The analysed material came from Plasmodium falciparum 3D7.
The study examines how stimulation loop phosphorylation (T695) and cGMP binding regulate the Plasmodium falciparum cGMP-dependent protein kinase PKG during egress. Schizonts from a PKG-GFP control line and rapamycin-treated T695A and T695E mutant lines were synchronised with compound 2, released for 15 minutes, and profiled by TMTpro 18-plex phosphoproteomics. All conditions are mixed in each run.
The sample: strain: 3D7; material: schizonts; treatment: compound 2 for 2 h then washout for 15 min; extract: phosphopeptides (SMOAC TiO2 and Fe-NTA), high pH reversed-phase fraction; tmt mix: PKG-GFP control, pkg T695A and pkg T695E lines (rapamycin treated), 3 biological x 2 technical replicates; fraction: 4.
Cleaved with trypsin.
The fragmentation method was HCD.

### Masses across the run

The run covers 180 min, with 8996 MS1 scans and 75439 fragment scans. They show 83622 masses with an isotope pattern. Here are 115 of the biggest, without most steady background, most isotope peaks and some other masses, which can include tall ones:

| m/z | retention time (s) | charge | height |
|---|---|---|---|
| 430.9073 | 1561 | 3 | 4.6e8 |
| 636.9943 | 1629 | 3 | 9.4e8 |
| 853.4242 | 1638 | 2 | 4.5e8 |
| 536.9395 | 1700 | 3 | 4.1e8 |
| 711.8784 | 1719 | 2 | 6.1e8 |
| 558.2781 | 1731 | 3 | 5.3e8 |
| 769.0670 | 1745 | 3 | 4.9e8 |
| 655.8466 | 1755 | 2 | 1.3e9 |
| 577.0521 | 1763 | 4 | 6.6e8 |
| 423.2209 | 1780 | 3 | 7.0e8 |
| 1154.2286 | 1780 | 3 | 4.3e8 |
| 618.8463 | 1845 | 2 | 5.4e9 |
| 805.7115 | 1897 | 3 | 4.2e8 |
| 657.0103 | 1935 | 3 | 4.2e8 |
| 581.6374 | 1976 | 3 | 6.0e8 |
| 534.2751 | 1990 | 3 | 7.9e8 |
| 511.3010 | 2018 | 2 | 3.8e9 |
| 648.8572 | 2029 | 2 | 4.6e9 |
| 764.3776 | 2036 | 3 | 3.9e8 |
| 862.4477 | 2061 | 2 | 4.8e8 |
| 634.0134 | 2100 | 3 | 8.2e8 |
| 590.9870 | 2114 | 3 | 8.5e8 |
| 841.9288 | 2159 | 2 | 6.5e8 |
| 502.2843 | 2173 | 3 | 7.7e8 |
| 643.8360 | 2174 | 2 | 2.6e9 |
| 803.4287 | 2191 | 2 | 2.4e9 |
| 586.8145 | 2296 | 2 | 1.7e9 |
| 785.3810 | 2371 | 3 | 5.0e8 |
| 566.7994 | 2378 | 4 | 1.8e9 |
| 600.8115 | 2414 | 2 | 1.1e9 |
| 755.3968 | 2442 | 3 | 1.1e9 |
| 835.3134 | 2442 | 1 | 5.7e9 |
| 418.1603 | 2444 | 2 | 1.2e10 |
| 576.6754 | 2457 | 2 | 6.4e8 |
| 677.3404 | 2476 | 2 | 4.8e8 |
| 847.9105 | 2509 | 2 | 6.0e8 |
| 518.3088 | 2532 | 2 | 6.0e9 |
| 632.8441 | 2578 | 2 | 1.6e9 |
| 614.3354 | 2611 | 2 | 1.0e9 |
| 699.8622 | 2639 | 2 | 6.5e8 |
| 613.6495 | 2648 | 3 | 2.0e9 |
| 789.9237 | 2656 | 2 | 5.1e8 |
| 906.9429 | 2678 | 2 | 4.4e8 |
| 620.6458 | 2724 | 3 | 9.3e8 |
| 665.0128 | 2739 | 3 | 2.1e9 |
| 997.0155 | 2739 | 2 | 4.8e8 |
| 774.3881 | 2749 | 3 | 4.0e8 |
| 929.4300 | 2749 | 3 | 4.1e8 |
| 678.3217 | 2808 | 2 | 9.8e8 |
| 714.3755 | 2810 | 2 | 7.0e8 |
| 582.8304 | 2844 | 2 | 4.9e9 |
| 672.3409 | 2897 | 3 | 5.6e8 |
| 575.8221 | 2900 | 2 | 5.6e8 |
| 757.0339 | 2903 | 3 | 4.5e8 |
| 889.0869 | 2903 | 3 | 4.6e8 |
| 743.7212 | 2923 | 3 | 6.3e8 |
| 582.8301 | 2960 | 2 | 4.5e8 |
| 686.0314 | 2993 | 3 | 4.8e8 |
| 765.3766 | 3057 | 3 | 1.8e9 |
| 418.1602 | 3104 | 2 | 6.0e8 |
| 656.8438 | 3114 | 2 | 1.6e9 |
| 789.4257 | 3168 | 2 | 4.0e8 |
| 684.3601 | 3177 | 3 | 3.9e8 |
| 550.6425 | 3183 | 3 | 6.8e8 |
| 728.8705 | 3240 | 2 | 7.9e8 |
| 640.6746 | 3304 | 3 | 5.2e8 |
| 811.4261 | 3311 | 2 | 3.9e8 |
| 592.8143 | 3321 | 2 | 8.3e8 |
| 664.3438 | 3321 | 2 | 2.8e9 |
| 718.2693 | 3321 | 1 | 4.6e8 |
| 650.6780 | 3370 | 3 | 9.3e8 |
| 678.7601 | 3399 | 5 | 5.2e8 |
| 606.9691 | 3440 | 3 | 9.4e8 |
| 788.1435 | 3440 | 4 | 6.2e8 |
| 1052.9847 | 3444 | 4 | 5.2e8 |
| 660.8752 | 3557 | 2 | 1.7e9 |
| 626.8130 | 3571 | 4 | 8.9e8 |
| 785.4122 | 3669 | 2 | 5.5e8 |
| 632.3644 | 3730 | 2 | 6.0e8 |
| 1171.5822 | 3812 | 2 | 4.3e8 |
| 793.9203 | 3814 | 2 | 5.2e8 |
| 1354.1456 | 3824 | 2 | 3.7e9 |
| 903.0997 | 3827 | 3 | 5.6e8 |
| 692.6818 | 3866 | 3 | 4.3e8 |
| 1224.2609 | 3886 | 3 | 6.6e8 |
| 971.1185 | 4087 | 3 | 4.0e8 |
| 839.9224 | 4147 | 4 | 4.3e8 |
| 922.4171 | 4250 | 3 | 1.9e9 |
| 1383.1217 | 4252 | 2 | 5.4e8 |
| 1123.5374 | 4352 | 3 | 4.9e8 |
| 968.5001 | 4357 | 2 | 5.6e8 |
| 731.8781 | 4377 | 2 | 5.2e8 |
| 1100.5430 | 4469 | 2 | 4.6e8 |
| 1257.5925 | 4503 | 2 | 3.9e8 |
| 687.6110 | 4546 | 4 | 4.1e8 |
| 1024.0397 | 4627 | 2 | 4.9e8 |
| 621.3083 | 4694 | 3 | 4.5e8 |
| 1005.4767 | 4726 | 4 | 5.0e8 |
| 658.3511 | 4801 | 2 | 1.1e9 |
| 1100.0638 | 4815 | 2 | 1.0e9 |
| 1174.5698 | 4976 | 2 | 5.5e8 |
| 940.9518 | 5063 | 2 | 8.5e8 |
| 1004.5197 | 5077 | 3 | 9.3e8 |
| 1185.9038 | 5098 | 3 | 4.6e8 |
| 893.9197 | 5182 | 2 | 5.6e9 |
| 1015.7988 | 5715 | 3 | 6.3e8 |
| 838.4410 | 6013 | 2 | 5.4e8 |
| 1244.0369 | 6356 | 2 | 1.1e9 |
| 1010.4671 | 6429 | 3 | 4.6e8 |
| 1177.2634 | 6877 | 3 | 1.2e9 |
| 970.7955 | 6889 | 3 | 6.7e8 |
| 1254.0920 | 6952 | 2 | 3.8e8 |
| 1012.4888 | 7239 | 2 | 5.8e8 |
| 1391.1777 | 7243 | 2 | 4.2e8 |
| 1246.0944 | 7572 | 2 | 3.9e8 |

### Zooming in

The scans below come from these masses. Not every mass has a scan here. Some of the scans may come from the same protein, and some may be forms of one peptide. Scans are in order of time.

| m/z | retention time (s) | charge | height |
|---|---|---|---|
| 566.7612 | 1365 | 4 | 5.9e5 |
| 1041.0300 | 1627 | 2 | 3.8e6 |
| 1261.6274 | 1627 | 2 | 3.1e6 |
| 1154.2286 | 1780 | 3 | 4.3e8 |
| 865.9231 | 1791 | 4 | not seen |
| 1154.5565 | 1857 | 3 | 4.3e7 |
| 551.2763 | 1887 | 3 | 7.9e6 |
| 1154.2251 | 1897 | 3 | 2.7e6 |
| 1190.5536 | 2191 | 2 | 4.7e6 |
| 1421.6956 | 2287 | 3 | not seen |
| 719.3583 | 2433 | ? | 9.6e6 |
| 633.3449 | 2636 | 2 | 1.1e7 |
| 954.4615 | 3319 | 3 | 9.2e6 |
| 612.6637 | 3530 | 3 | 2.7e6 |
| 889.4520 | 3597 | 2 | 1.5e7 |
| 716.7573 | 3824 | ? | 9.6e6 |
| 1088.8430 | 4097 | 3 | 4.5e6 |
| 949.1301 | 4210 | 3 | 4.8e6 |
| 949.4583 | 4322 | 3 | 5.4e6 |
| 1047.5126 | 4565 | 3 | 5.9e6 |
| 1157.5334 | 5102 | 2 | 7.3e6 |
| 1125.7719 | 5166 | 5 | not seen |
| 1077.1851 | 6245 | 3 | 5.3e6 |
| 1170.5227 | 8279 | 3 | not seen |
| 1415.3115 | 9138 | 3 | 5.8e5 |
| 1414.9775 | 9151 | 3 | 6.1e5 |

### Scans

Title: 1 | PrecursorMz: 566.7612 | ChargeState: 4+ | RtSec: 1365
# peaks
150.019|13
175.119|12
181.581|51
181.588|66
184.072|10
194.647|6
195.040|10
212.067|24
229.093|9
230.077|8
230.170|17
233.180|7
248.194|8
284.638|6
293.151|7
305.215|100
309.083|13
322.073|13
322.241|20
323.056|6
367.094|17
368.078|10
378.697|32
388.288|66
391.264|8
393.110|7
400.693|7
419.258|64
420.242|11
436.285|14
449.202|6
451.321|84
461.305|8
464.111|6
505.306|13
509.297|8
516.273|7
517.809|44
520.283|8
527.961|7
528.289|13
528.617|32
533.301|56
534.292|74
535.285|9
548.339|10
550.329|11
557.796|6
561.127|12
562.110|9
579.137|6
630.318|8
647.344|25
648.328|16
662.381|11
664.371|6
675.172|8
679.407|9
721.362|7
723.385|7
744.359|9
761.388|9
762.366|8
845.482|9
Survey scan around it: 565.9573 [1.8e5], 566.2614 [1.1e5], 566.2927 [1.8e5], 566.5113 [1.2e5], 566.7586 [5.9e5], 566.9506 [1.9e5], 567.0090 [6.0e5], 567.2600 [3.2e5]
Candidate peptides: no peptide assigned

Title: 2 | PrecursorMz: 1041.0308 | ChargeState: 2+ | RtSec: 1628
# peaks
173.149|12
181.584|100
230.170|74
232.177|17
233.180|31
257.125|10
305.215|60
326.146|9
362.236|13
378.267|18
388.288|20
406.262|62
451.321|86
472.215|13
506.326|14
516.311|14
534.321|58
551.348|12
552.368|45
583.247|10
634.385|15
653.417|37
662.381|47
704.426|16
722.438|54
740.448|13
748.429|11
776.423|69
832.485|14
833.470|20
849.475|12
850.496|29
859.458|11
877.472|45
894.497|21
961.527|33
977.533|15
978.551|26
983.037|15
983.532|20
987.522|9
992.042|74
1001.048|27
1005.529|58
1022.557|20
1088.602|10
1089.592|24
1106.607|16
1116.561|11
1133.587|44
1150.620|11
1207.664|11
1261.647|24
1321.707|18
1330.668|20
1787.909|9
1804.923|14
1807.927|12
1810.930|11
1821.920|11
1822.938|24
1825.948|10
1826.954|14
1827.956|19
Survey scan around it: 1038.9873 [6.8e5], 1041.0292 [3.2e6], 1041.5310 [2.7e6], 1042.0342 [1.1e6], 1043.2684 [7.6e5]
Candidate peptides:
1) [TMTpro]-TQQNTQQQS[Phospho]TTK[TMTpro] - secure, 98%
Ions assigned: 451.321 = y1 | 992.042 = precursor-H3PO4(2+) | 776.423 = b4 | 406.262 = b1 | 305.215 = whole tag | 534.321 = b2 | 1005.529 = b6 | 722.438 = y4-H3PO4 | 662.381 = b3 | 877.472 = b5 | 552.368 = y2 | 1133.587 = b7 | 653.417 = y3 | 850.496 = y5-H3PO4 | 978.551 = y6-H3PO4 | 1261.647 = b8 | 1330.668 = b9-H3PO4 | 378.267 = a1 | 1321.707 = y9-H3PO4 | 1106.607 = y7-H3PO4 | 977.533 = a6 | 634.385 = a3 | 506.326 = a2 | 516.311 = b2-H2O | 472.215 = internal-QQNT | 849.475 = a5 | 859.458 = b5-H2O | 748.429 = a4 | 1207.664 = y8-H3PO4 | 1116.561 = b7-NH3 | 257.125 = internal-QQ | 987.522 = b6-H2O

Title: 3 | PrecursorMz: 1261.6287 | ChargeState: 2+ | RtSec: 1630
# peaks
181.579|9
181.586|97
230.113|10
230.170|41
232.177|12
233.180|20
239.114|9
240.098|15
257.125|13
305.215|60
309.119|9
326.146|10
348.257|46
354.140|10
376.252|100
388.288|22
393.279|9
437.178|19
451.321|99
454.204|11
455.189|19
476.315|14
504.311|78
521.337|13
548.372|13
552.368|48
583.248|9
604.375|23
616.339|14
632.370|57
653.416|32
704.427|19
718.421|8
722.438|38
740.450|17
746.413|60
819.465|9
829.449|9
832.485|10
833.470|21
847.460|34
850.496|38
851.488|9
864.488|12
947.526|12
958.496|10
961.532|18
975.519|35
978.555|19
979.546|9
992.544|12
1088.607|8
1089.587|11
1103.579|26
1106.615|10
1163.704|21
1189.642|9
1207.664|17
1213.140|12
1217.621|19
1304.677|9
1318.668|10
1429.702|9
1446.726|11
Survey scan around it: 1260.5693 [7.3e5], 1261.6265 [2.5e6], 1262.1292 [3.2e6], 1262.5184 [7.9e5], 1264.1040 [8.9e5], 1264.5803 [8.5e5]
Compared with scan 2, the neutral mass is about 441.20 Da heavier. The two peak together, so the shorter may have broken off the longer in the ion source. Recurring here: that scan's y1, y2 and y3. Shifted by that mass: that scan's b1 to 847.460 (b5 here), b2 to 975.519 (b6 here), b3 to 1103.579 (b7 here), b4 to 1217.621 (b8 here), b5 to 1318.668 (b9 here).
Candidate peptides:
1) [TMTpro]-AQQNTQQNTQQQS[Phospho]TTK[TMTpro] - secure, 98%
Ions assigned: 376.252 = b1 | 451.321 = y1 | 504.311 = b2 | 746.413 = b4 | 305.215 = whole tag | 632.370 = b3 | 552.368 = y2 | 348.257 = a1 | 850.496 = y5-H3PO4 | 722.438 = y4-H3PO4 | 975.519 = b6 | 847.460 = b5 | 653.416 = y3 | 1103.579 = b7 | 604.375 = a3 | 1217.621 = b8 | 978.555 = y6-H3PO4 | 1207.664 = y8-H3PO4 | 476.315 = a2 | 257.125 = internal-QQ | 947.526 = a6 | 1446.726 = b10 | 1318.668 = b9 | 958.496 = b6-NH3 | 230.113 = internal-TQ | 1106.615 = y7-H3PO4 | 1429.702 = b10-NH3 | 819.465 = a5 | 829.449 = b5-H2O | 718.421 = a4

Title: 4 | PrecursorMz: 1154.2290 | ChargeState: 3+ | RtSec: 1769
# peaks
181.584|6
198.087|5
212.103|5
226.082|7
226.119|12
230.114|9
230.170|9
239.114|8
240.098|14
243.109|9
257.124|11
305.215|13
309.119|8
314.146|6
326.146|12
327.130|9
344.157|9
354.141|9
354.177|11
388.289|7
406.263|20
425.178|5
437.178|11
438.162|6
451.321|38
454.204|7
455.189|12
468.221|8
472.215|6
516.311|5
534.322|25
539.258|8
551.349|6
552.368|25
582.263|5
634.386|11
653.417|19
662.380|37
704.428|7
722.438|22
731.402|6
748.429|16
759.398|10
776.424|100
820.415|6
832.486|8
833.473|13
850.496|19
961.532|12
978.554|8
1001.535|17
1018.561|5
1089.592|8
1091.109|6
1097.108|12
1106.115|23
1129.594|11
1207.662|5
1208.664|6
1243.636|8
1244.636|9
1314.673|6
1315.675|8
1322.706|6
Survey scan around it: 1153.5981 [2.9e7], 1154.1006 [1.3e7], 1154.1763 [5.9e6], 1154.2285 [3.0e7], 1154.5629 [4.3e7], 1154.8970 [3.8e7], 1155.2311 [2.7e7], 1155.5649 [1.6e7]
Against scan 3, the neutral mass is about 938.42 Da heavier. Shared peaks include scan 3's y1, y2 and y3. Shifted by that mass: that scan's b1 to 1314.673 (b9 here).
Candidate peptides:
1) [TMTpro]-TQQNPQQNAQQNTQQNTQQQS[Phospho]TTK[TMTpro] - secure, 98%
Ions assigned: 776.424 = b4 | 451.321 = y1 | 662.380 = b3 | 552.368 = y2 | 534.322 = b2 | 722.438 = y4-H3PO4 | 406.263 = b1 | 653.417 = y3 | 850.496 = y5-H3PO4 | 1001.535 = b6 | 748.429 = a4 | 305.215 = whole tag | 326.146 = internal-QNT-H2O | 226.119 = internal-PQ | 1129.594 = b7 | 257.124 = internal-QQ | 634.386 = a3 | 354.177 = internal-PQQ | 759.398 = b4-NH3 | 344.157 = internal-QNT | 1244.636 = b8+i | 243.109 = internal-QN | 230.114 = internal-TQ | 978.554 = y6-H3PO4 | 1243.636 = b8 | 1315.675 = b9+i | 539.258 = internal-PQQNA | 468.221 = internal-QQNP | 1314.673 = b9 | 820.415 = y4 | 1208.664 = y8-H3PO4+i | 472.215 = internal-QQNT | 314.146 = internal-QNA | 212.103 = internal-NP | 1207.662 = y8-H3PO4 | 516.311 = b2-H2O

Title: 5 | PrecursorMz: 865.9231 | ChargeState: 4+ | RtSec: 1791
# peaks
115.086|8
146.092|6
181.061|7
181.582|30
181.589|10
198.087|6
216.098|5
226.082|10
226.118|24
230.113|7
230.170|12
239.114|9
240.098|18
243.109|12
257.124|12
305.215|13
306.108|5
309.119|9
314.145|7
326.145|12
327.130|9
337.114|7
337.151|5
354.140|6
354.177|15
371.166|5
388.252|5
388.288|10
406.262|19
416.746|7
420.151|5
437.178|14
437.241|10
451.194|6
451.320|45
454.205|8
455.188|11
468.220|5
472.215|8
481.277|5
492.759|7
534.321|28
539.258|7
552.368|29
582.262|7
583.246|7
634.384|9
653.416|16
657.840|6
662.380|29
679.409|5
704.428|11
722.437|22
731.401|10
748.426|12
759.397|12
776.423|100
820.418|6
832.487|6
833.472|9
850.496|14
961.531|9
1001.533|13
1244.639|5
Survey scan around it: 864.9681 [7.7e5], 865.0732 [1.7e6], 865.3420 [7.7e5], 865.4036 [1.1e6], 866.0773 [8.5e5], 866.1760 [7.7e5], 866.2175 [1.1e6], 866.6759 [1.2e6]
The same neutral mass as scan 4, at another charge and at about the same time. The peaks in common include scan 4's b2, b3, b4, b6, y1, y2, y3 and y4.
Candidate peptides:
1) [TMTpro]-TQQNPQQNAQQNTQQNTQQQS[Phospho]TTK[TMTpro] - probable, 90%
Ions assigned: 776.423 = b4 | 451.320 = y1 | 662.380 = b3 | 552.368 = y2 | 534.321 = b2 | 226.118 = internal-PQ | 722.437 = y4-H3PO4 | 406.262 = b1 | 653.416 = y3 | 354.177 = internal-PQQ | 850.496 = y5-H3PO4 | 305.215 = whole tag | 1001.533 = b6 | 748.426 = a4 | 257.124 = internal-QQ | 759.397 = b4-NH3 | 243.109 = internal-QN | 634.384 = a3 | 472.215 = internal-QQNT | 230.113 = internal-TQ | 314.145 = internal-QNA | 539.258 = internal-PQQNA | 198.087 = internal-NT-H2O | 820.418 = y4 | 468.220 = internal-QQNP | 216.098 = internal-NT | 371.166 = internal-QQN

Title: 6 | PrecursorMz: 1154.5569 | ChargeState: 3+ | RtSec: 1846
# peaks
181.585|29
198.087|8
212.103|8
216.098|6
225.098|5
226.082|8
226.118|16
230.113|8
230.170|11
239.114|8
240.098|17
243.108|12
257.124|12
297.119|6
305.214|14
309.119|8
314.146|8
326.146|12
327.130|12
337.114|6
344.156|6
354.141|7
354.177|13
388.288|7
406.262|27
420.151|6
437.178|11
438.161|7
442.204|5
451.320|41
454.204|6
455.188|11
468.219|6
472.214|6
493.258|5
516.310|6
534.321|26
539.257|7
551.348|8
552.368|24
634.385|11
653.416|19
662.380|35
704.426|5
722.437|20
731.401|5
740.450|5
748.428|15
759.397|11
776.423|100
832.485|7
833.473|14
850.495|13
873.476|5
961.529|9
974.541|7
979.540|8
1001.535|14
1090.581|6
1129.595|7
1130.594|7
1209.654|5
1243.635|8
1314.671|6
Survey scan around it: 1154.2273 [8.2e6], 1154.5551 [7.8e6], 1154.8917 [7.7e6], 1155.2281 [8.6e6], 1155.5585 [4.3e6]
Candidate peptides:
1) [TMTpro]-TQQNPQQNAQQN[Deamidated]T[Phospho]QQNTQQQSTTK[TMTpro] - outside chance, 20%
2) [TMTpro]-TQQNPQQNAQQNT[Phospho]QQN[Deamidated]TQQQSTTK[TMTpro] - outside chance, 15%
3) [TMTpro]-TQQNPQQNAQQNTQQNT[Phospho]QQQSTTK[TMTpro] via the M+1 peak - outside chance, 10%
4) [TMTpro]-TQQNPQQNAQQNTQQNTQQQS[Phospho]TTK[TMTpro] via the M+1 peak - outside chance, 10%
Ions assigned (best match): 776.423 = b4 | 451.320 = y1 | 662.380 = b3 | 406.262 = b1 | 534.321 = b2 | 552.368 = y2 | 722.437 = y4-H2O | 653.416 = y3 | 226.118 = internal-PQ | 748.428 = a4 | 305.214 = whole tag | 1001.535 = b6 | 354.177 = internal-PQQ | 850.495 = y5-H2O | 257.124 = internal-QQ | 326.146 = internal-QNT-H2O | 243.108 = internal-QN | 759.397 = b4-NH3 | 634.385 = a3 | 1243.635 = b8 | 212.103 = internal-NP | 230.113 = internal-TQ | 314.146 = internal-QNA | 979.540 = y6-NH3 | 198.087 = internal-NT-H2O | 539.257 = internal-PQQNA | 1130.594 = b7+i | 1129.595 = b7 | 468.219 = internal-QQNP | 1314.671 = b9 | 516.310 = b2-H2O | 216.098 = internal-NT | 472.214 = internal-QQNT | 344.156 = internal-QNT | 442.204 = internal-QQNA | 740.450 = y4 | 873.476 = b5

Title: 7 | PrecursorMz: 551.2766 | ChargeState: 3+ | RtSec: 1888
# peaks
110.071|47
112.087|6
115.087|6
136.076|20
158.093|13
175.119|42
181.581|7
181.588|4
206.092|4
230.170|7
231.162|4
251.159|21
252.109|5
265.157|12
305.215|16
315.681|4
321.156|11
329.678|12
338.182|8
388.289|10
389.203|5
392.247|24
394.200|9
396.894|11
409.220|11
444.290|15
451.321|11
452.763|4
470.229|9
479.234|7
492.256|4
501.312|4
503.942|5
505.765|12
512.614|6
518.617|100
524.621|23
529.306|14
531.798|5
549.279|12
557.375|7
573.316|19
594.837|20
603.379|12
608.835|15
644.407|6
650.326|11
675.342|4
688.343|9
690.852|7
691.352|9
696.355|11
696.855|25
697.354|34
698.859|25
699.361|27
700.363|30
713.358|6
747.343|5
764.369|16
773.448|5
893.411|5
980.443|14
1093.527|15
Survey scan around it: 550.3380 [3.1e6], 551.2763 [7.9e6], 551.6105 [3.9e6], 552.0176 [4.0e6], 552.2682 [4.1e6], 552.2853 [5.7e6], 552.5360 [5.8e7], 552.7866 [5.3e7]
Candidate peptides:
1) [TMTpro]-RISENTGT[Phospho]AYR - secure, 98%
Ions assigned: 518.617 = precursor-H3PO4(3+) | 175.119 = y1 | 136.076 = immonium Y | 573.316 = b8-H3PO4(2+) | 764.369 = y7-H3PO4 | 305.215 = whole tag | 608.835 = b9-H3PO4(2+) | 1093.527 = y10-H3PO4 | 980.443 = y9-H3PO4 | 158.093 = y1-NH3 | 549.279 = y5-H3PO4 | 650.326 = y6-H3PO4 | 409.220 = y3 | 321.156 = y2-NH3 | 338.182 = y2 | 557.375 = b2-NH3 | 644.407 = b3-NH3 | 112.087 = immonium R-NH3 | 773.448 = b4-NH3 | 893.411 = y8-H3PO4 | 531.798 = b7(2+) | 231.162 = b1(2+) | 492.256 = y4-H3PO4 | 452.763 = b5(2+)

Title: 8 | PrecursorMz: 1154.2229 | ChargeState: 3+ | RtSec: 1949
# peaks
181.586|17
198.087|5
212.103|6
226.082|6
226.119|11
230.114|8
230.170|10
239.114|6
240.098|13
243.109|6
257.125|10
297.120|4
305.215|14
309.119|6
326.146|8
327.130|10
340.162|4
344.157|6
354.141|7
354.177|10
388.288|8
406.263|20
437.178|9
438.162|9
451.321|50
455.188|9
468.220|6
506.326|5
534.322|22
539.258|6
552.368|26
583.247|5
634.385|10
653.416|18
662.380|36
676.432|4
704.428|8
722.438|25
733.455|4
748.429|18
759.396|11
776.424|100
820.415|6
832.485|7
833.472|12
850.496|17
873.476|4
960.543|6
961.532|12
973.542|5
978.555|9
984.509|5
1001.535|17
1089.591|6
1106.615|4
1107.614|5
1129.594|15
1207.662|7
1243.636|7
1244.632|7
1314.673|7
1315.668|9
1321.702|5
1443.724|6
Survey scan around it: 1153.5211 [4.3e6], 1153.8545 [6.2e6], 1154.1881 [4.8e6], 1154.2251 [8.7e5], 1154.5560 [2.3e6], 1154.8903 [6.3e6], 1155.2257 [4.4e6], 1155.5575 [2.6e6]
Same neutral mass as scan 5, in a different charge state, but 3 min later. Shared peaks include that scan's b2, b3, b4, b6, y1, y2, y3 and y4.
Candidate peptides:
1) [TMTpro]-TQQNPQQNAQQNTQQNTQQQS[Phospho]TTK[TMTpro] - secure, 99%
Ions assigned: 776.424 = b4 | 451.321 = y1 | 662.380 = b3 | 552.368 = y2 | 722.438 = y4-H3PO4 | 534.322 = b2 | 406.263 = b1 | 653.416 = y3 | 748.429 = a4 | 850.496 = y5-H3PO4 | 1001.535 = b6 | 1129.594 = b7 | 305.215 = whole tag | 226.119 = internal-PQ | 759.396 = b4-NH3 | 634.385 = a3 | 354.177 = internal-PQQ | 257.125 = internal-QQ | 978.555 = y6-H3PO4 | 1315.668 = b9+i | 230.114 = internal-TQ | 326.146 = internal-QNT-H2O | 1207.662 = y8-H3PO4 | 1244.632 = b8+i | 1314.673 = b9 | 1243.636 = b8 | 243.109 = internal-QN | 820.415 = y4 | 539.258 = internal-PQQNA | 212.103 = internal-NP | 344.157 = internal-QNT | 468.220 = internal-QQNP | 1321.702 = y9-H3PO4 | 984.509 = b6-NH3 | 973.542 = a6 | 506.326 = a2 | 1107.614 = y7-H3PO4+i | 340.162 = internal-QNP | 873.476 = b5 | 1106.615 = y7-H3PO4

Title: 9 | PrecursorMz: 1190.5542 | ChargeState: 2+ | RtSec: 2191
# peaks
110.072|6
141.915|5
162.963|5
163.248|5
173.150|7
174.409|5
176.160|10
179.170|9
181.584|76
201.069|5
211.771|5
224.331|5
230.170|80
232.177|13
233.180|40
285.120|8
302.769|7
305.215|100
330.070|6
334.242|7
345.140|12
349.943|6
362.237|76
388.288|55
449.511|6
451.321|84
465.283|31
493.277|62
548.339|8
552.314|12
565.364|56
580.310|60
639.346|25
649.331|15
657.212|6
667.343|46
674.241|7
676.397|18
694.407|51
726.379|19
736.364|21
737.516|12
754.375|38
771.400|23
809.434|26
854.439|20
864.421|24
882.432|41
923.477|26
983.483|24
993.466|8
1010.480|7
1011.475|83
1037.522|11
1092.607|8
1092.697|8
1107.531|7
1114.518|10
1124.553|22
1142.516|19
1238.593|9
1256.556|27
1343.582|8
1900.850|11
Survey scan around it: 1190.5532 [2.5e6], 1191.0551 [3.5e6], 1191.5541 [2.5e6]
Candidate peptides:
1) [TMTpro]-GMSSSQEMNSNNDENK[TMTpro] - secure, 99%
Ions assigned: 305.215 = whole tag | 451.321 = y1 | 1011.475 = b7 | 362.237 = b1 | 493.277 = b2 | 580.310 = b3 | 565.364 = y2 | 694.407 = y3 | 667.343 = b4 | 882.432 = b6 | 754.375 = b5 | 465.283 = a2 | 1256.556 = b9 | 923.477 = y5 | 809.434 = y4 | 639.346 = a4 | 983.483 = a7 | 864.421 = b6-H2O | 1124.553 = y7 | 736.364 = b5-H2O | 854.439 = a6 | 1142.516 = b8 | 726.379 = a5 | 676.397 = y3-H2O | 649.331 = b4-H2O | 552.314 = a3 | 345.140 = internal-SQE | 1037.522 = y6 | 1114.518 = a8 | 1238.593 = y8 | 1343.582 = b10 | 993.466 = b7-H2O | 548.339 = y2-NH3 | 334.242 = a1 | 1107.531 = y7-NH3

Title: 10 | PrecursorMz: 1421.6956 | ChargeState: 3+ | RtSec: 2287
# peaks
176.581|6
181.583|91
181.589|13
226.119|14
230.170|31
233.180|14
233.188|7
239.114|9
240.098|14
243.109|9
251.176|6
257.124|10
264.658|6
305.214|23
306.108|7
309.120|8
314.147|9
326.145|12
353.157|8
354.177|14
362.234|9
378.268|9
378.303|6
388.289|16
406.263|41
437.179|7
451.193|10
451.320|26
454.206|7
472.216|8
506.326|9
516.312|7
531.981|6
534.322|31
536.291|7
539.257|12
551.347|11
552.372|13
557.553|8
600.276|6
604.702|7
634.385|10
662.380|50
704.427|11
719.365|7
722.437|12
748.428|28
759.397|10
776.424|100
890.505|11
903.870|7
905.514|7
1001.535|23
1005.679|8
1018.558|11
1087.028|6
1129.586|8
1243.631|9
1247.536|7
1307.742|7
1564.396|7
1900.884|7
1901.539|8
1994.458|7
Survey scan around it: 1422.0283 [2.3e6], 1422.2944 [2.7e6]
Candidate peptides:
1) [TMTpro]-TQQNPQQNAQQNTQQNTQQQS[Phospho]TTK[TMTpro]S[Phospho]TTK[TMTpro] via the M+1 peak - outside chance, 15%
2) [TMTpro]-TQQNPQQNAQQNTQQNTQQQS[Phospho]TTK[TMTpro]ST[Phospho]TK[TMTpro] via the M+1 peak - outside chance, 15%
3) [TMTpro]-TQQNPQQNAQQNTQQNTQQQST[Phospho]TK[TMTpro]S[Phospho]TTK[TMTpro] via the M+1 peak - outside chance, 5%
4) [TMTpro]-TQQNPQQNAQQNTQQNTQQQST[Phospho]TK[TMTpro]ST[Phospho]TK[TMTpro] via the M+1 peak - outside chance, 5%
Ions assigned (best match): 776.424 = b4 | 662.380 = b3 | 406.263 = b1 | 534.322 = b2 | 748.428 = a4 | 451.320 = y1 | 305.214 = whole tag | 1001.535 = b6 | 354.177 = internal-PQQ | 552.372 = y2 | 539.257 = internal-PQQNA | 722.437 = y4-H3PO4 | 759.397 = b4-NH3 | 634.385 = a3 | 1243.631 = b8 | 506.326 = a2 | 378.268 = a1 | 314.147 = internal-QNA | 472.216 = internal-QQNT | 1129.586 = b7 | 516.312 = b2-H2O

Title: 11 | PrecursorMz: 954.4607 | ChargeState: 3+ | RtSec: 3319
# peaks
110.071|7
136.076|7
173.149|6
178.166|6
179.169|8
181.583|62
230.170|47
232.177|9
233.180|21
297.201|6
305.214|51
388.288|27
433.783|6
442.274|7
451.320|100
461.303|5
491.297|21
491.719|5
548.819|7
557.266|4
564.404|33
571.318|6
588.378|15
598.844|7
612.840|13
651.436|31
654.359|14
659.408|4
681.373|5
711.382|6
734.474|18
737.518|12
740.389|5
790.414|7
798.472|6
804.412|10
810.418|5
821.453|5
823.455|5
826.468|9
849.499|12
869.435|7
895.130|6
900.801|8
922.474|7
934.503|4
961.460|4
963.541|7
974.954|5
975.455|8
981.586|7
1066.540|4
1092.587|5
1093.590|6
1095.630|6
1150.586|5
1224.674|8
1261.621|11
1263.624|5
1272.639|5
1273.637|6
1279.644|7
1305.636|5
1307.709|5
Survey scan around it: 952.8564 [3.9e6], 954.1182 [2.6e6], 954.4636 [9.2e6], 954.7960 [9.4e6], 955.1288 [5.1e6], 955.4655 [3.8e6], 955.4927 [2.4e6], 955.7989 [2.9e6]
Candidate peptides:
1) [TMTpro]-K[TMTpro]EDNET[Phospho]NGEENDM[Oxidation]SLK[TMTpro] - secure, 99%
Ions assigned: 451.320 = y1 | 305.214 = whole tag | 564.404 = y2 | 651.436 = y3 | 491.297 = b3(2+) | 734.474 = y4-CH4SO | 654.359 = b6-H3PO4(2+) | 612.840 = b5(2+) | 737.518 = b1 | 849.499 = y5-CH4SO | 804.412 = b9-H3PO4(2+) | 1224.674 = b5 | 981.586 = b3 | 963.541 = y6-CH4SO | 433.783 = b2(2+) | 798.472 = y4 | 711.382 = b7-H3PO4(2+) | 1093.590 = y7-CH4SO+i | 1095.630 = b4 | 1092.587 = y7-CH4SO | 1307.709 = b6-H3PO4

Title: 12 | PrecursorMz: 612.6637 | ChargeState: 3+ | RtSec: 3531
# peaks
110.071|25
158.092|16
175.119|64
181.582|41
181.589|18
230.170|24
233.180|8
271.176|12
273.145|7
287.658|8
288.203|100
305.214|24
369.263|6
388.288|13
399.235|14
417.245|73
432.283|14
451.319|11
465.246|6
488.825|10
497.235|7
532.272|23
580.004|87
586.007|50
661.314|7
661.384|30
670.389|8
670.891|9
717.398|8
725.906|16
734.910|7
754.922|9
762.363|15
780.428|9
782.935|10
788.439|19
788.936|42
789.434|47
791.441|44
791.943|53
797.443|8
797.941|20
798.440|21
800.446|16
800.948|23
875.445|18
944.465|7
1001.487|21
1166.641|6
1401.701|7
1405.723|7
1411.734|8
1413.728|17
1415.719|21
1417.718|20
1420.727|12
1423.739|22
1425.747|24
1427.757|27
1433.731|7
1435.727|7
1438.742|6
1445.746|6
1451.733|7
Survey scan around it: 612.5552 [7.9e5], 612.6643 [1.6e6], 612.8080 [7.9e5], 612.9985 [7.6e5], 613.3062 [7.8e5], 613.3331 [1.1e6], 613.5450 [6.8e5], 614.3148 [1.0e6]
Candidate peptides:
1) [TMTpro]-K[TMTpro]GS[Phospho]ITEDELR - secure, 99%
Ions assigned: 288.203 = y2 | 580.004 = precursor-H3PO4(3+) | 417.245 = y3 | 175.119 = y1 | 661.384 = b7-H3PO4(2+) | 305.214 = whole tag | 532.272 = y4 | 1001.487 = y9-H3PO4 | 875.445 = y7 | 158.092 = y1-NH3 | 725.906 = b8-H3PO4(2+) | 762.363 = y6 | 432.283 = b3-H3PO4(2+) | 399.235 = y3-H2O | 271.176 = y2-NH3 | 488.825 = b4-H3PO4(2+) | 944.465 = y8-H3PO4 | 661.314 = y5 | 369.263 = b1(2+)

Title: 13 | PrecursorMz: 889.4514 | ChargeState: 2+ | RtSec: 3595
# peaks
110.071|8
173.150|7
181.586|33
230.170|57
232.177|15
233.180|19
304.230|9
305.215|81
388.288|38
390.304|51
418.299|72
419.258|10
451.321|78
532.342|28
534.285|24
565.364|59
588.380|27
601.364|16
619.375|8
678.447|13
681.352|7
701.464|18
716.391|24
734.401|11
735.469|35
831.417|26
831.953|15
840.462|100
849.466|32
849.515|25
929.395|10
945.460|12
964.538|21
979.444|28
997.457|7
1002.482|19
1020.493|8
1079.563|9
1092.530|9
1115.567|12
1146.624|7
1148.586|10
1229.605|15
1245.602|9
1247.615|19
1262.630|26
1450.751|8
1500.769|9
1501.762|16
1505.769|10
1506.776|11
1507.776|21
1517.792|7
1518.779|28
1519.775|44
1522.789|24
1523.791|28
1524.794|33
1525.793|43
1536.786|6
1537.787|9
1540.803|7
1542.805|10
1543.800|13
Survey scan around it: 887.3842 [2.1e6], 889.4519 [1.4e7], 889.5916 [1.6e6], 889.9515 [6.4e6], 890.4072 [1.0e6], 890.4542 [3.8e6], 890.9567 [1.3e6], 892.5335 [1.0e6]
Candidate peptides:
1) [TMTpro]-INS[Phospho]DDNGINK[TMTpro] - secure, 99%
Ions assigned: 840.462 = precursor-H3PO4(2+) | 305.215 = whole tag | 451.321 = y1 | 418.299 = b1 | 565.364 = y2 | 390.304 = a1 | 735.469 = y4 | 532.342 = b2 | 1262.630 = y9-H3PO4 | 831.417 = b5-H3PO4 | 849.515 = y5 | 716.391 = b4-H3PO4 | 964.538 = y6 | 1002.482 = b7-H3PO4 | 601.364 = b3-H3PO4 | 1229.605 = b9-H3PO4 | 678.447 = y3 | 1115.567 = b8-H3PO4 | 945.460 = b6-H3PO4 | 1148.586 = y8-H3PO4 | 929.395 = b5 | 1079.563 = y7

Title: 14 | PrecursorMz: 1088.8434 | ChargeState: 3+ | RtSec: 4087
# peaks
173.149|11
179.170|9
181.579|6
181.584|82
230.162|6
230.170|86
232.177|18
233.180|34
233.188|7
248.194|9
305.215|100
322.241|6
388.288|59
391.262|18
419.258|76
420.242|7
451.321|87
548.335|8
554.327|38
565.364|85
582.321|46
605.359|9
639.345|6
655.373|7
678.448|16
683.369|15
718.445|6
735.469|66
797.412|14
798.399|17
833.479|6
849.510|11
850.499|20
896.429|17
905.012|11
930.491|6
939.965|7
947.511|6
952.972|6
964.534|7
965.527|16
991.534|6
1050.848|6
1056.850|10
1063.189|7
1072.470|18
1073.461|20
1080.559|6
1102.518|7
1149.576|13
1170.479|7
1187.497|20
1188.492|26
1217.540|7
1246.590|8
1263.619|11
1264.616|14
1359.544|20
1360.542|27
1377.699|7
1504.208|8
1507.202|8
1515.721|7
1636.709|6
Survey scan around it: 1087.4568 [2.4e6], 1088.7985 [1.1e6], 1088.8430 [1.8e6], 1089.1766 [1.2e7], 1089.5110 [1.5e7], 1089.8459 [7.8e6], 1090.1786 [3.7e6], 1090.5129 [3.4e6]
Compared with scan 13, this peptide measures about 1486.62 Da heavier. Recurring here: that scan's y1, y2, y3, y4, y5 and y6.
Candidate peptides:
1) [TMTpro]-NYTNC[Carbamidomethyl]DDGDK[TMTpro]INS[Phospho]DDNGINK[TMTpro] - secure, 99%
Ions assigned: 305.215 = whole tag | 451.321 = y1 | 565.364 = y2 | 419.258 = b1 | 735.469 = y4 | 582.321 = b2 | 554.327 = a2 | 1360.542 = b9+i | 1188.492 = b7+i | 1187.497 = b7 | 1359.544 = b9 | 391.262 = a1 | 1072.470 = b6 | 896.429 = b10(2+) | 678.448 = y3 | 683.369 = b3 | 797.412 = b4 | 849.510 = y5 | 605.359 = internal-GDK[TMTpro] | 548.335 = y2-NH3 | 655.373 = a3 | 964.534 = y6 | 1170.479 = b7-NH3 | 718.445 = y4-NH3 | 952.972 = b11(2+) | 947.511 = y6-NH3

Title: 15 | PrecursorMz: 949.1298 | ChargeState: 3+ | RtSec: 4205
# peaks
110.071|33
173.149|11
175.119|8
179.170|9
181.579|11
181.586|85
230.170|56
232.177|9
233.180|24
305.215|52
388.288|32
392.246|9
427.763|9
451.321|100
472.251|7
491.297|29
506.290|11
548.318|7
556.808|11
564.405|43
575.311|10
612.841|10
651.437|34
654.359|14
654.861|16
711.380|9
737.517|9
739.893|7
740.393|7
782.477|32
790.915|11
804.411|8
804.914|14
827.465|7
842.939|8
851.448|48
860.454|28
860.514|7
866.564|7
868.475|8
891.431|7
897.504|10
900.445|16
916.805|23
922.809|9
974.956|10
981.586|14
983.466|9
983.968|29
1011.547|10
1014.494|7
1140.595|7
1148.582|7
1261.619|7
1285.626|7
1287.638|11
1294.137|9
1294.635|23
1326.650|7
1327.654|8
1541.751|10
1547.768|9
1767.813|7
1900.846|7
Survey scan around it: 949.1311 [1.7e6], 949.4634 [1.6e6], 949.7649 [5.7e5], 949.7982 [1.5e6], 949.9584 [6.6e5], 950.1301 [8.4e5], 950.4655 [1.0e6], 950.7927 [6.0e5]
Relative to scan 11, the neutral mass is about 15.99 Da lighter. Shared peaks include scan 11's b1, b3, b3(2+), b5(2+), y1, y2 and y3. Shifted by that mass: that scan's y4 to 782.477.
Candidate peptides:
1) [TMTpro]-K[TMTpro]EDNET[Phospho]NGEENDMSLK[TMTpro] - secure, 99%
Ions assigned: 451.321 = y1 | 305.215 = whole tag | 564.405 = y2 | 651.437 = y3 | 782.477 = y4 | 491.297 = b3(2+) | 654.861 = b6-H3PO4(2+)+i | 981.586 = b3 | 804.914 = b9-H3PO4(2+)+i | 654.359 = b6-H3PO4(2+) | 1011.547 = y6 | 612.841 = b5(2+) | 897.504 = y5 | 737.517 = b1 | 711.380 = b7-H3PO4(2+) | 983.466 = b12-H3PO4(2+) | 1327.654 = y9+i | 804.411 = b9-H3PO4(2+) | 740.393 = b8-H3PO4(2+)+i | 866.564 = b2 | 739.893 = b8-H3PO4(2+) | 1140.595 = y7 | 1326.650 = y9 | 548.318 = b4(2+)

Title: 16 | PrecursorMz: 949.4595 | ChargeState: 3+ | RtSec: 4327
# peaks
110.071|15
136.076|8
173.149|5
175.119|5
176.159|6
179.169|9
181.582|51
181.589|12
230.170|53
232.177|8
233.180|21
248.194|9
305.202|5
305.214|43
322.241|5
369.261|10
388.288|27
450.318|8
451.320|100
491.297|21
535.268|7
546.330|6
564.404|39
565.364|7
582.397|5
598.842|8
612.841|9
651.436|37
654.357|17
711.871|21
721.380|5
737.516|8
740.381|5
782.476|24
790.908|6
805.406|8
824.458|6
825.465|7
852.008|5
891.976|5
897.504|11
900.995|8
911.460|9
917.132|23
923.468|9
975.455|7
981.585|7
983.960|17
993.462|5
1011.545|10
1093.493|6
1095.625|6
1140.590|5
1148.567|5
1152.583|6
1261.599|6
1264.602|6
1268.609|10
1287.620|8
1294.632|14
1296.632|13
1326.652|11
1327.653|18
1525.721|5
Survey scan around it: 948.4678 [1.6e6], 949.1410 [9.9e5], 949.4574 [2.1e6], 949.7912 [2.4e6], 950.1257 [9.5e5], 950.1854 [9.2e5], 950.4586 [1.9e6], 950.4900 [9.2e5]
Against scan 15, the neutral mass is about 0.99 Da heavier. Recurring here: scan 15's y1, y2, y3, y4, y5, y6, y7 and y9.
Candidate peptides:
1) [TMTpro]-K[TMTpro]EDNET[Phospho]N[Deamidated]GEENDMSLK[TMTpro] - probable, 90%
Ions assigned: 451.320 = y1 | 305.214 = whole tag | 564.404 = y2 | 651.436 = y3 | 782.476 = y4 | 711.871 = b7-H3PO4(2+) | 491.297 = b3(2+) | 983.960 = b12-H3PO4(2+) | 654.357 = b6-H3PO4(2+) | 1326.652 = y9 | 897.504 = y5 | 1011.545 = y6 | 369.261 = b1(2+) | 612.841 = b5(2+) | 737.516 = b1 | 981.585 = b3 | 1095.625 = b4 | 740.381 = b8-H3PO4(2+) | 1140.590 = y7

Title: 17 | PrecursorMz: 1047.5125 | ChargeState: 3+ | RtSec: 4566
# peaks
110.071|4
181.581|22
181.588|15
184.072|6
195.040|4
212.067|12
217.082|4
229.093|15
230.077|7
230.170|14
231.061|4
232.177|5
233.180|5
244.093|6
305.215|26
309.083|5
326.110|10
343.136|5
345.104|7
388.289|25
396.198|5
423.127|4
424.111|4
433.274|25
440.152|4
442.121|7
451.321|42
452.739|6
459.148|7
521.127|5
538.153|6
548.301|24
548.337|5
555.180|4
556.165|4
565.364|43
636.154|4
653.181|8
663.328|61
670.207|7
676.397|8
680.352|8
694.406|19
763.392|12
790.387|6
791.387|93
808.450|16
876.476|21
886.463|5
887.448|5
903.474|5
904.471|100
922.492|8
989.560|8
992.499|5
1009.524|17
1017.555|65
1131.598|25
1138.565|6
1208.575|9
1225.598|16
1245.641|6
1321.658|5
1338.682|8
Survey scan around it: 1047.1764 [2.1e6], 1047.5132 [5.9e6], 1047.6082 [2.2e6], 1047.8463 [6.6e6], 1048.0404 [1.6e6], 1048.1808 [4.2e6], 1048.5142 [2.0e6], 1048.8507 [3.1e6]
Candidate peptides:
1) [TMTpro]-QDDQLLNNNNDDVLSESNNENK[TMTpro] - secure, 99%
Ions assigned: 904.471 = b5 | 791.387 = b4 | 1017.555 = b6 | 663.328 = b3 | 565.364 = y2 | 451.321 = y1 | 305.215 = whole tag | 1131.598 = b7 | 433.274 = b1 | 548.301 = b2 | 876.476 = a5 | 694.406 = y3 | 1009.524 = y6 | 1225.598 = y8 | 808.450 = y4 | 229.093 = internal-NN | 763.392 = a4 | 1208.575 = y8-NH3 | 1338.682 = y9 | 922.492 = y5 | 676.397 = y3-H2O | 989.560 = a6 | 459.148 = internal-NNDD | 230.077 = internal-ND | 345.104 = internal-NDD | 1245.641 = b8 | 1138.565 = y7 | 244.093 = internal-DQ | 887.448 = b5-NH3 | 1321.658 = y9-NH3 | 343.136 = internal-NNN | 886.463 = b5-H2O | 548.337 = y2-NH3 | 992.499 = y6-NH3 | 217.082 = internal-SE | 231.061 = internal-DD

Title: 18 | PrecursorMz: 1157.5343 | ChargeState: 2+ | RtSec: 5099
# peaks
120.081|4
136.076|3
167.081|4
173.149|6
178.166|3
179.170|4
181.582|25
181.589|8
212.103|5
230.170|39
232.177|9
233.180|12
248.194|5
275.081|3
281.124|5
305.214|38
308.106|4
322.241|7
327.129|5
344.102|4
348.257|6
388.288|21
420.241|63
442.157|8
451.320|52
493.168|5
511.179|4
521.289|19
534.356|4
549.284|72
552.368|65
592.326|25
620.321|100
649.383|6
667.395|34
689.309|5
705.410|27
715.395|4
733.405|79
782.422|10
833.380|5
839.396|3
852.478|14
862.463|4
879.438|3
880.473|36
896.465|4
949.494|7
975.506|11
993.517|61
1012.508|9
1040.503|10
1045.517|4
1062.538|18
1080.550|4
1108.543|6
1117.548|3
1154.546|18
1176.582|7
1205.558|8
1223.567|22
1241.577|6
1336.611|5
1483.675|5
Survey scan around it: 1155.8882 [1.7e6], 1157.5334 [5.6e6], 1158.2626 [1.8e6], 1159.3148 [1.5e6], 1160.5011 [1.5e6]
Candidate peptides:
1) [TMTpro]-DEALFC[Carbamidomethyl]NS[Phospho]PNDDTK[TMTpro] - secure, 99%
Ions assigned: 620.321 = b3 | 733.405 = b4 | 549.284 = b2 | 552.368 = y2 | 420.241 = b1 | 993.517 = y6 | 451.320 = y1 | 305.214 = whole tag | 880.473 = b5 | 667.395 = y3 | 705.410 = a4 | 592.326 = a3 | 1223.567 = b8-H3PO4 | 521.289 = a2 | 1154.546 = b7 | 1062.538 = y7-H3PO4 | 852.478 = a5 | 975.506 = y6-H2O | 1040.503 = b6 | 782.422 = y4 | 1012.508 = a6 | 442.157 = internal-PNDD | 1176.582 = y8-H3PO4 | 649.383 = y3-H2O | 1108.543 = precursor-H3PO4(2+) | 1336.611 = y9-H3PO4 | 212.103 = internal-PN | 1483.675 = y10-H3PO4 | 327.129 = internal-PND | 120.081 = immonium F | 308.106 = internal-FC[Carbamidomethyl] | 534.356 = y2-H2O | 896.465 = y5 | 715.395 = b4-H2O | 862.463 = b5-H2O | 275.081 = internal-C[Carbamidomethyl]N | 879.438 = y5-NH3

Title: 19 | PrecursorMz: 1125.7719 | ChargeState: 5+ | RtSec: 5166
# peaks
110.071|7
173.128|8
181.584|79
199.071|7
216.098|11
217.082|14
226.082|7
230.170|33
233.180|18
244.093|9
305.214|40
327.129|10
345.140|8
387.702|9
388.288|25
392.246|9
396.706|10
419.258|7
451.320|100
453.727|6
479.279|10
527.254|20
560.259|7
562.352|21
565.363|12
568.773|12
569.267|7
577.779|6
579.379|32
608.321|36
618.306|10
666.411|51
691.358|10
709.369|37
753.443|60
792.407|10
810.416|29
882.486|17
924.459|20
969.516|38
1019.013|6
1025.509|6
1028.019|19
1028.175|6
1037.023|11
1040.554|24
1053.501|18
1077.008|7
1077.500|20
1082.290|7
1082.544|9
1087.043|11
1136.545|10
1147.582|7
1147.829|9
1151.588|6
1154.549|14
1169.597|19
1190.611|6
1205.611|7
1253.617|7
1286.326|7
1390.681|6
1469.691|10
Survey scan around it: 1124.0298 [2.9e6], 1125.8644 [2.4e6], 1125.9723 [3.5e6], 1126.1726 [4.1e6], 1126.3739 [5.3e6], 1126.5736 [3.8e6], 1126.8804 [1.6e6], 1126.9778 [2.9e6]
Candidate peptides:
1) [TMTpro]-SSETTNETVTDIEENK[TMTpro]NEVK[TMTpro]GEEHLQGSEQSIEASESSQK[TMTpro] - probable, 90%
Ions assigned: 451.320 = y1 | 753.443 = y4 | 666.411 = y3 | 305.214 = whole tag | 969.516 = y6 | 709.369 = b4 | 608.321 = b3 | 579.379 = y2 | 810.416 = b5 | 1040.554 = y7 | 562.352 = y2-NH3 | 924.459 = b6 | 1169.597 = y8 | 1053.501 = b7 | 882.486 = y5 | 217.082 = internal-SE | 1154.549 = b8 | 216.098 = internal-TN | 691.358 = b4-H2O | 327.129 = internal-TNE-H2O | 1136.545 = b8-H2O | 479.279 = b2 | 792.407 = b5-H2O | 1469.691 = b11 | 392.246 = b1 | 244.093 = internal-NE | 345.140 = internal-TNE | 199.071 = internal-SE-H2O | 110.071 = immonium H | 226.082 = internal-NE-H2O | 1253.617 = b9 | 1025.509 = a7 | 1151.588 = y8-H2O

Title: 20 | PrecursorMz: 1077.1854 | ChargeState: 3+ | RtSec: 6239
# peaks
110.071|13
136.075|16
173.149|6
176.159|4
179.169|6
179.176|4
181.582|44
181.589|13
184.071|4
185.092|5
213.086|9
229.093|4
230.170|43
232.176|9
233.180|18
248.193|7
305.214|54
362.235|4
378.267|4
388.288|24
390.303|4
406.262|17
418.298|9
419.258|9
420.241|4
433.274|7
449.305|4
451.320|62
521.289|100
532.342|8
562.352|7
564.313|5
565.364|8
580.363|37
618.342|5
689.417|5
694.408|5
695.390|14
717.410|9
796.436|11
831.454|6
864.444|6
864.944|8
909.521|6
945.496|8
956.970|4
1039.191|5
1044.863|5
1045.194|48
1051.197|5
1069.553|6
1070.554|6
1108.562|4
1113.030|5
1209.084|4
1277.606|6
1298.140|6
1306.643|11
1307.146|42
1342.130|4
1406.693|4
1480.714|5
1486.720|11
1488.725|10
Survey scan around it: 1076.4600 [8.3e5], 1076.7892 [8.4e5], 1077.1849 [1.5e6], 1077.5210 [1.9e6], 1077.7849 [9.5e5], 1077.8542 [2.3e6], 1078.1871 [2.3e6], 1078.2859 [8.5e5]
Candidate peptides:
1) [TMTpro]-TDPVNNYLS[Phospho]DREC[Carbamidomethyl]VIC[Carbamidomethyl]LTDEK[TMTpro] - probable, 90%
2) [TMTpro]-TDPVNNY[Phospho]LSDREC[Carbamidomethyl]VIC[Carbamidomethyl]LTDEK[TMTpro] - outside chance, 5%
Ions assigned (best match): 521.289 = b2 | 451.320 = y1 | 305.214 = whole tag | 580.363 = y2 | 406.262 = b1 | 136.075 = immonium Y | 695.390 = y3 | 796.436 = y4 | 717.410 = b4 | 945.496 = b6 | 562.352 = y2-H2O | 1070.554 = y6+i | 831.454 = b5 | 909.521 = y5 | 1069.553 = y6 | 618.342 = b3 | 689.417 = a4 | 378.267 = a1 | 1108.562 = b7

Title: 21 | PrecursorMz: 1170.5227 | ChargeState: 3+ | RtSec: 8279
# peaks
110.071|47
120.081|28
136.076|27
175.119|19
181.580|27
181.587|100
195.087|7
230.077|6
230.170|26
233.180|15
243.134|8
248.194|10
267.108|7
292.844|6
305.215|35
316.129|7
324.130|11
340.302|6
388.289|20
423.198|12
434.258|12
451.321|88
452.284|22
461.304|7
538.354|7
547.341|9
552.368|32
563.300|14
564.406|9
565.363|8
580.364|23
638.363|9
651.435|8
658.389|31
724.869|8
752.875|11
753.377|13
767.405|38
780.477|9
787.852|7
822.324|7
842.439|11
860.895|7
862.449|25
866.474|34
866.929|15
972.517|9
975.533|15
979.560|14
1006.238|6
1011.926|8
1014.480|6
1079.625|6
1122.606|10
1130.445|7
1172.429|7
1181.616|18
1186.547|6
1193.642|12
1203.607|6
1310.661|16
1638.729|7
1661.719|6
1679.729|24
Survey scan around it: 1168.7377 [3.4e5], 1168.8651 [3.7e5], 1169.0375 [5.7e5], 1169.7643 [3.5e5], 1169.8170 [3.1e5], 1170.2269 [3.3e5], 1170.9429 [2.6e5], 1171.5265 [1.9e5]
Candidate peptides:
1) [TMTpro]-FWEVISDEHGIDPSGTYC[Carbamidomethyl]GDS[Phospho]DLQLER - probable, 95%
Ions assigned: 110.071 = immonium H | 767.405 = b3 | 305.215 = whole tag | 866.474 = b4 | 658.389 = y5 | 120.081 = immonium F | 136.076 = immonium Y | 1679.729 = y15-H3PO4 | 452.284 = b1 | 175.119 = y1 | 1181.616 = b7 | 1310.661 = b8 | 866.929 = b12(2+) | 979.560 = b5 | 753.377 = b10(2+)+i | 423.198 = internal-HGID | 324.130 = internal-EHG | 842.439 = y7-H3PO4 | 752.875 = b10(2+) | 638.363 = b2 | 1014.480 = y9-H3PO4

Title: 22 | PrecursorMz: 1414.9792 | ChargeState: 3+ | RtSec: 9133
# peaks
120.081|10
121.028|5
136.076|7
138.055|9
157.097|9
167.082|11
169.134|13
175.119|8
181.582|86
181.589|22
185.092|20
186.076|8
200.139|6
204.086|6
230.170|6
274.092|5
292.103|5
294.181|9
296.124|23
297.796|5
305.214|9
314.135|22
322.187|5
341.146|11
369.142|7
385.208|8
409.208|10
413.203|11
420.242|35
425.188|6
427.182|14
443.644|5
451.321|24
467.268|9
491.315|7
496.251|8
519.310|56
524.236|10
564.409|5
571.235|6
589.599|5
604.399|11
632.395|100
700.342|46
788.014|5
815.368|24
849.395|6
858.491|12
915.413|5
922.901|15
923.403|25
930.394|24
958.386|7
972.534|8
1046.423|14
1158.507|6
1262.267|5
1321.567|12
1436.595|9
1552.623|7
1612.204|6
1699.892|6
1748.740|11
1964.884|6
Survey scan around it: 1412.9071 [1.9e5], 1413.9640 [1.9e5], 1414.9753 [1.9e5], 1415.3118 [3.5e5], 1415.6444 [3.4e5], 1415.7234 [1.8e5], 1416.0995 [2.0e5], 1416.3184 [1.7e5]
Candidate peptides:
1) [TMTpro]-DVIPENTESTTDLVPSEVS[Phospho]PPVDDYLDDDGFSSFR via the M+1 peak - outside chance, 25%
2) [TMTpro]-DVIPENT[Phospho]ESTTDLVPSEVSPPVDDYLDDDGFSSFR via the M+1 peak - outside chance, 20%
3) [TMTpro]-DVIPENTES[Phospho]TTDLVPSEVSPPVDDYLDDDGFSSFR via the M+1 peak - outside chance, 20%
4) [TMTpro]-DVIPENTESTTDLVPS[Phospho]EVSPPVDDYLDDDGFSSFR via the M+1 peak - outside chance, 10%
Ions assigned (best match): 632.395 = b3 | 519.310 = b2 | 700.342 = y6 | 420.242 = b1 | 923.403 = y16(2+)+i | 815.368 = y7 | 930.394 = y8 | 296.124 = internal-PSE-H2O | 314.135 = internal-PSE | 185.092 = internal-PS | 922.901 = y16(2+) | 427.182 = internal-PVDD | 858.491 = b5 | 1321.567 = y11 | 167.082 = internal-PS-H2O | 413.203 = internal-VPSE | 1748.740 = y31-NH3(2+) | 341.146 = internal-PEN | 604.399 = a3 | 409.208 = internal-PPVD | 120.081 = immonium F | 524.236 = internal-PPVDD | 157.097 = internal-PS-CO | 1436.595 = y12 | 305.214 = whole tag | 294.181 = internal-PPV | 175.119 = y1 | 972.534 = b6 | 496.251 = y4 | 491.315 = a2 | 136.076 = immonium Y | 1158.507 = y10 | 571.235 = internal-PENTE | 322.187 = y2

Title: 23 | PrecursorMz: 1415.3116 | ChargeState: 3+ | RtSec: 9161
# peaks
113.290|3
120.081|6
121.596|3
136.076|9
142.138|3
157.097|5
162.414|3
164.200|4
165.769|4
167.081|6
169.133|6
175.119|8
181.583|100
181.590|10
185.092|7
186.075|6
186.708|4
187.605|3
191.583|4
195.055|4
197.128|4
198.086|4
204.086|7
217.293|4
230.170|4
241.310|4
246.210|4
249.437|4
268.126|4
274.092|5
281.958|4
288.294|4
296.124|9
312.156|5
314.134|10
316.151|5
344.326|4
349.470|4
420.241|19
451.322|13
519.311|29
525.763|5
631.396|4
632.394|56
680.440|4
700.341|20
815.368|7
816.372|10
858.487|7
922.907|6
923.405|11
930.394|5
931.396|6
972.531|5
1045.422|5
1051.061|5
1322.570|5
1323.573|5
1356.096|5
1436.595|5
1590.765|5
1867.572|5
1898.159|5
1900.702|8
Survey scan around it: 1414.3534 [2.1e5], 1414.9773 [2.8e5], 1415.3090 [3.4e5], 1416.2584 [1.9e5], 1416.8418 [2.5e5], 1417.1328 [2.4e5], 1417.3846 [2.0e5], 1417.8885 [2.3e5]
Candidate peptides:
1) [TMTpro]-DVIPENTESTTDLVPSEVS[Phospho]PPVDDYLDDDGFSSFR via the M+2 peak - uncertain, 55%
2) [TMTpro]-DVIPENTESTTDLVPS[Phospho]EVSPPVDDYLDDDGFSSFR via the M+2 peak - outside chance, 15%
3) [TMTpro]-DVIPENTES[Phospho]TTDLVPSEVSPPVDDYLDDDGFSSFR via the M+2 peak - outside chance, 10%
4) [TMTpro]-DVIPENT[Phospho]ESTTDLVPSEVSPPVDDYLDDDGFSSFR via the M+2 peak - outside chance, 5%
Ions assigned (best match): 632.394 = b3 | 519.311 = b2 | 700.341 = y6 | 420.241 = b1 | 923.405 = y16(2+)+i | 816.372 = y7+i | 314.134 = internal-PSE | 296.124 = internal-PSE-H2O | 136.076 = immonium Y | 175.119 = y1 | 858.487 = b5 | 815.368 = y7 | 931.396 = y8+i | 922.907 = y16(2+) | 120.081 = immonium F | 972.531 = b6 | 1436.595 = y12 | 316.151 = internal-SEV | 1045.422 = y9 | 312.156 = internal-PVD | 930.394 = y8

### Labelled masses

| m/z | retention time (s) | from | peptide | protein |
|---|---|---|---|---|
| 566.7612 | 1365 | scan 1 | unknown | - |
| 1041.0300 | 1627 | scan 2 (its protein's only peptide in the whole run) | [TMTpro]-TQQNTQQQS[Phospho]TTK[TMTpro] | Skeleton-binding protein 1 (Q8I487) (rests on one peptide) |
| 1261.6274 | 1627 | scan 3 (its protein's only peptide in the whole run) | [TMTpro]-AQQNTQQNTQQQS[Phospho]TTK[TMTpro] | Skeleton-binding protein 1 (Q8I487) (rests on one peptide) |
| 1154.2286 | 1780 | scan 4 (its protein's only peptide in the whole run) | [TMTpro]-TQQNPQQNAQQNTQQNTQQQS[Phospho]TTK[TMTpro] | Skeleton-binding protein 1 (Q8I487) (rests on one peptide) |
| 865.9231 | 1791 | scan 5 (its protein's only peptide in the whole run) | [TMTpro]-TQQNPQQNAQQNTQQNTQQQS[Phospho]TTK[TMTpro] | Skeleton-binding protein 1 (Q8I487) (rests on one peptide) |
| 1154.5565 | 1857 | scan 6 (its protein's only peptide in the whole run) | [TMTpro]-TQQNPQQNAQQN[Deamidated]T[Phospho]QQNTQQQSTTK[TMTpro] (only a guess) | Skeleton-binding protein 1 (Q8I487), if the peptide is right (rests on one peptide) |
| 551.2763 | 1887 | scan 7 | [TMTpro]-RISENTGT[Phospho]AYR | Phosphatidylinositol 3- and 4-kinase, putative (O77353) |
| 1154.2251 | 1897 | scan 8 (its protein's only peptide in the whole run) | [TMTpro]-TQQNPQQNAQQNTQQNTQQQS[Phospho]TTK[TMTpro] | Skeleton-binding protein 1 (Q8I487) (rests on one peptide) |
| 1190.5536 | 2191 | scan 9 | [TMTpro]-GMSSSQEMNSNNDENK[TMTpro] | P113 |
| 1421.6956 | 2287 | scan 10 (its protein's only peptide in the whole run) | [TMTpro]-TQQNPQQNAQQNTQQNTQQQS[Phospho]TTK[TMTpro]S[Phospho]TTK[TMTpro] via the M+1 peak (only a guess) | Skeleton-binding protein 1 (Q8I487), if the peptide is right (rests on one peptide) |
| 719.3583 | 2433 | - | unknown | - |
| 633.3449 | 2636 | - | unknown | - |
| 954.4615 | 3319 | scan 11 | [TMTpro]-K[TMTpro]EDNET[Phospho]NGEENDM[Oxidation]SLK[TMTpro] | Phosphatidylinositol 3- and 4-kinase, putative (O77353) |
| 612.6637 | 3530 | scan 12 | [TMTpro]-K[TMTpro]GS[Phospho]ITEDELR | P113 |
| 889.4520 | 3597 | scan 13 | [TMTpro]-INS[Phospho]DDNGINK[TMTpro] | Phosphatidylinositol 3- and 4-kinase, putative (O77353) |
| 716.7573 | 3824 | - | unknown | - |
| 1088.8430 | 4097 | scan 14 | [TMTpro]-NYTNC[Carbamidomethyl]DDGDK[TMTpro]INS[Phospho]DDNGINK[TMTpro] | Phosphatidylinositol 3- and 4-kinase, putative (O77353) |
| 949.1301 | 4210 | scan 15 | [TMTpro]-K[TMTpro]EDNET[Phospho]NGEENDMSLK[TMTpro] | Phosphatidylinositol 3- and 4-kinase, putative (O77353) |
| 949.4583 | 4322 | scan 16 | [TMTpro]-K[TMTpro]EDNET[Phospho]N[Deamidated]GEENDMSLK[TMTpro] | Phosphatidylinositol 3- and 4-kinase, putative (O77353) |
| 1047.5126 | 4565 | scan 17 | [TMTpro]-QDDQLLNNNNDDVLSESNNENK[TMTpro] | P113 |
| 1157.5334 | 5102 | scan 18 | [TMTpro]-DEALFC[Carbamidomethyl]NS[Phospho]PNDDTK[TMTpro] | Phosphatidylinositol 3- and 4-kinase, putative (O77353) |
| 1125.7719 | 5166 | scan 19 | [TMTpro]-SSETTNETVTDIEENK[TMTpro]NEVK[TMTpro]GEEHLQGSEQSIEASESSQK[TMTpro] | P113 |
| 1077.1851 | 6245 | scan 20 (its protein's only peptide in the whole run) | [TMTpro]-TDPVNNYLS[Phospho]DREC[Carbamidomethyl]VIC[Carbamidomethyl]LTDEK[TMTpro] (site uncertain) | RING-type E3 ubiquitin transferase (Q8I660) (rests on one peptide) |
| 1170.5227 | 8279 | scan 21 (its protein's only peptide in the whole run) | [TMTpro]-FWEVISDEHGIDPSGTYC[Carbamidomethyl]GDS[Phospho]DLQLER | PF10_0084 (rests on one peptide) |
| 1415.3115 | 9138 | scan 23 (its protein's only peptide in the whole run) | [TMTpro]-DVIPENTESTTDLVPSEVS[Phospho]PPVDDYLDDDGFSSFR via the M+2 peak (site uncertain) | Skeleton-binding protein 1 (Q8I487) (rests on one peptide) |
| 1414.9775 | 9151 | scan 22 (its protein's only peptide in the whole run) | [TMTpro]-DVIPENTESTTDLVPSEVS[Phospho]PPVDDYLDDDGFSSFR via the M+1 peak (only a guess) | Skeleton-binding protein 1 (Q8I487), if the peptide is right (rests on one peptide) |

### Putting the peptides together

- Scans 2, 3, 4, 5, 8 and 23: 4 peptides of Skeleton-binding protein 1 (PF3D7_0501300, Q8I487). These scans cover residues 127-161 and 304-327 of its 337 residues. Scans 6, 10 and 22 may belong here too.
- Scans 7, 11, 13, 14, 15, 16 and 18: 5 peptides of Phosphatidylinositol 3- and 4-kinase, putative (PF3D7_0311300, O77353). These scans cover residues 643-658, 769-782, 803-822 and 868-878 of its 953 residues.
- Scans 9, 12, 17 and 19: 4 peptides of Surface protein P113 (P113, Q8ILP3). These scans cover residues 249-264, 502-511, 710-731 and 871-910 of its 969 residues.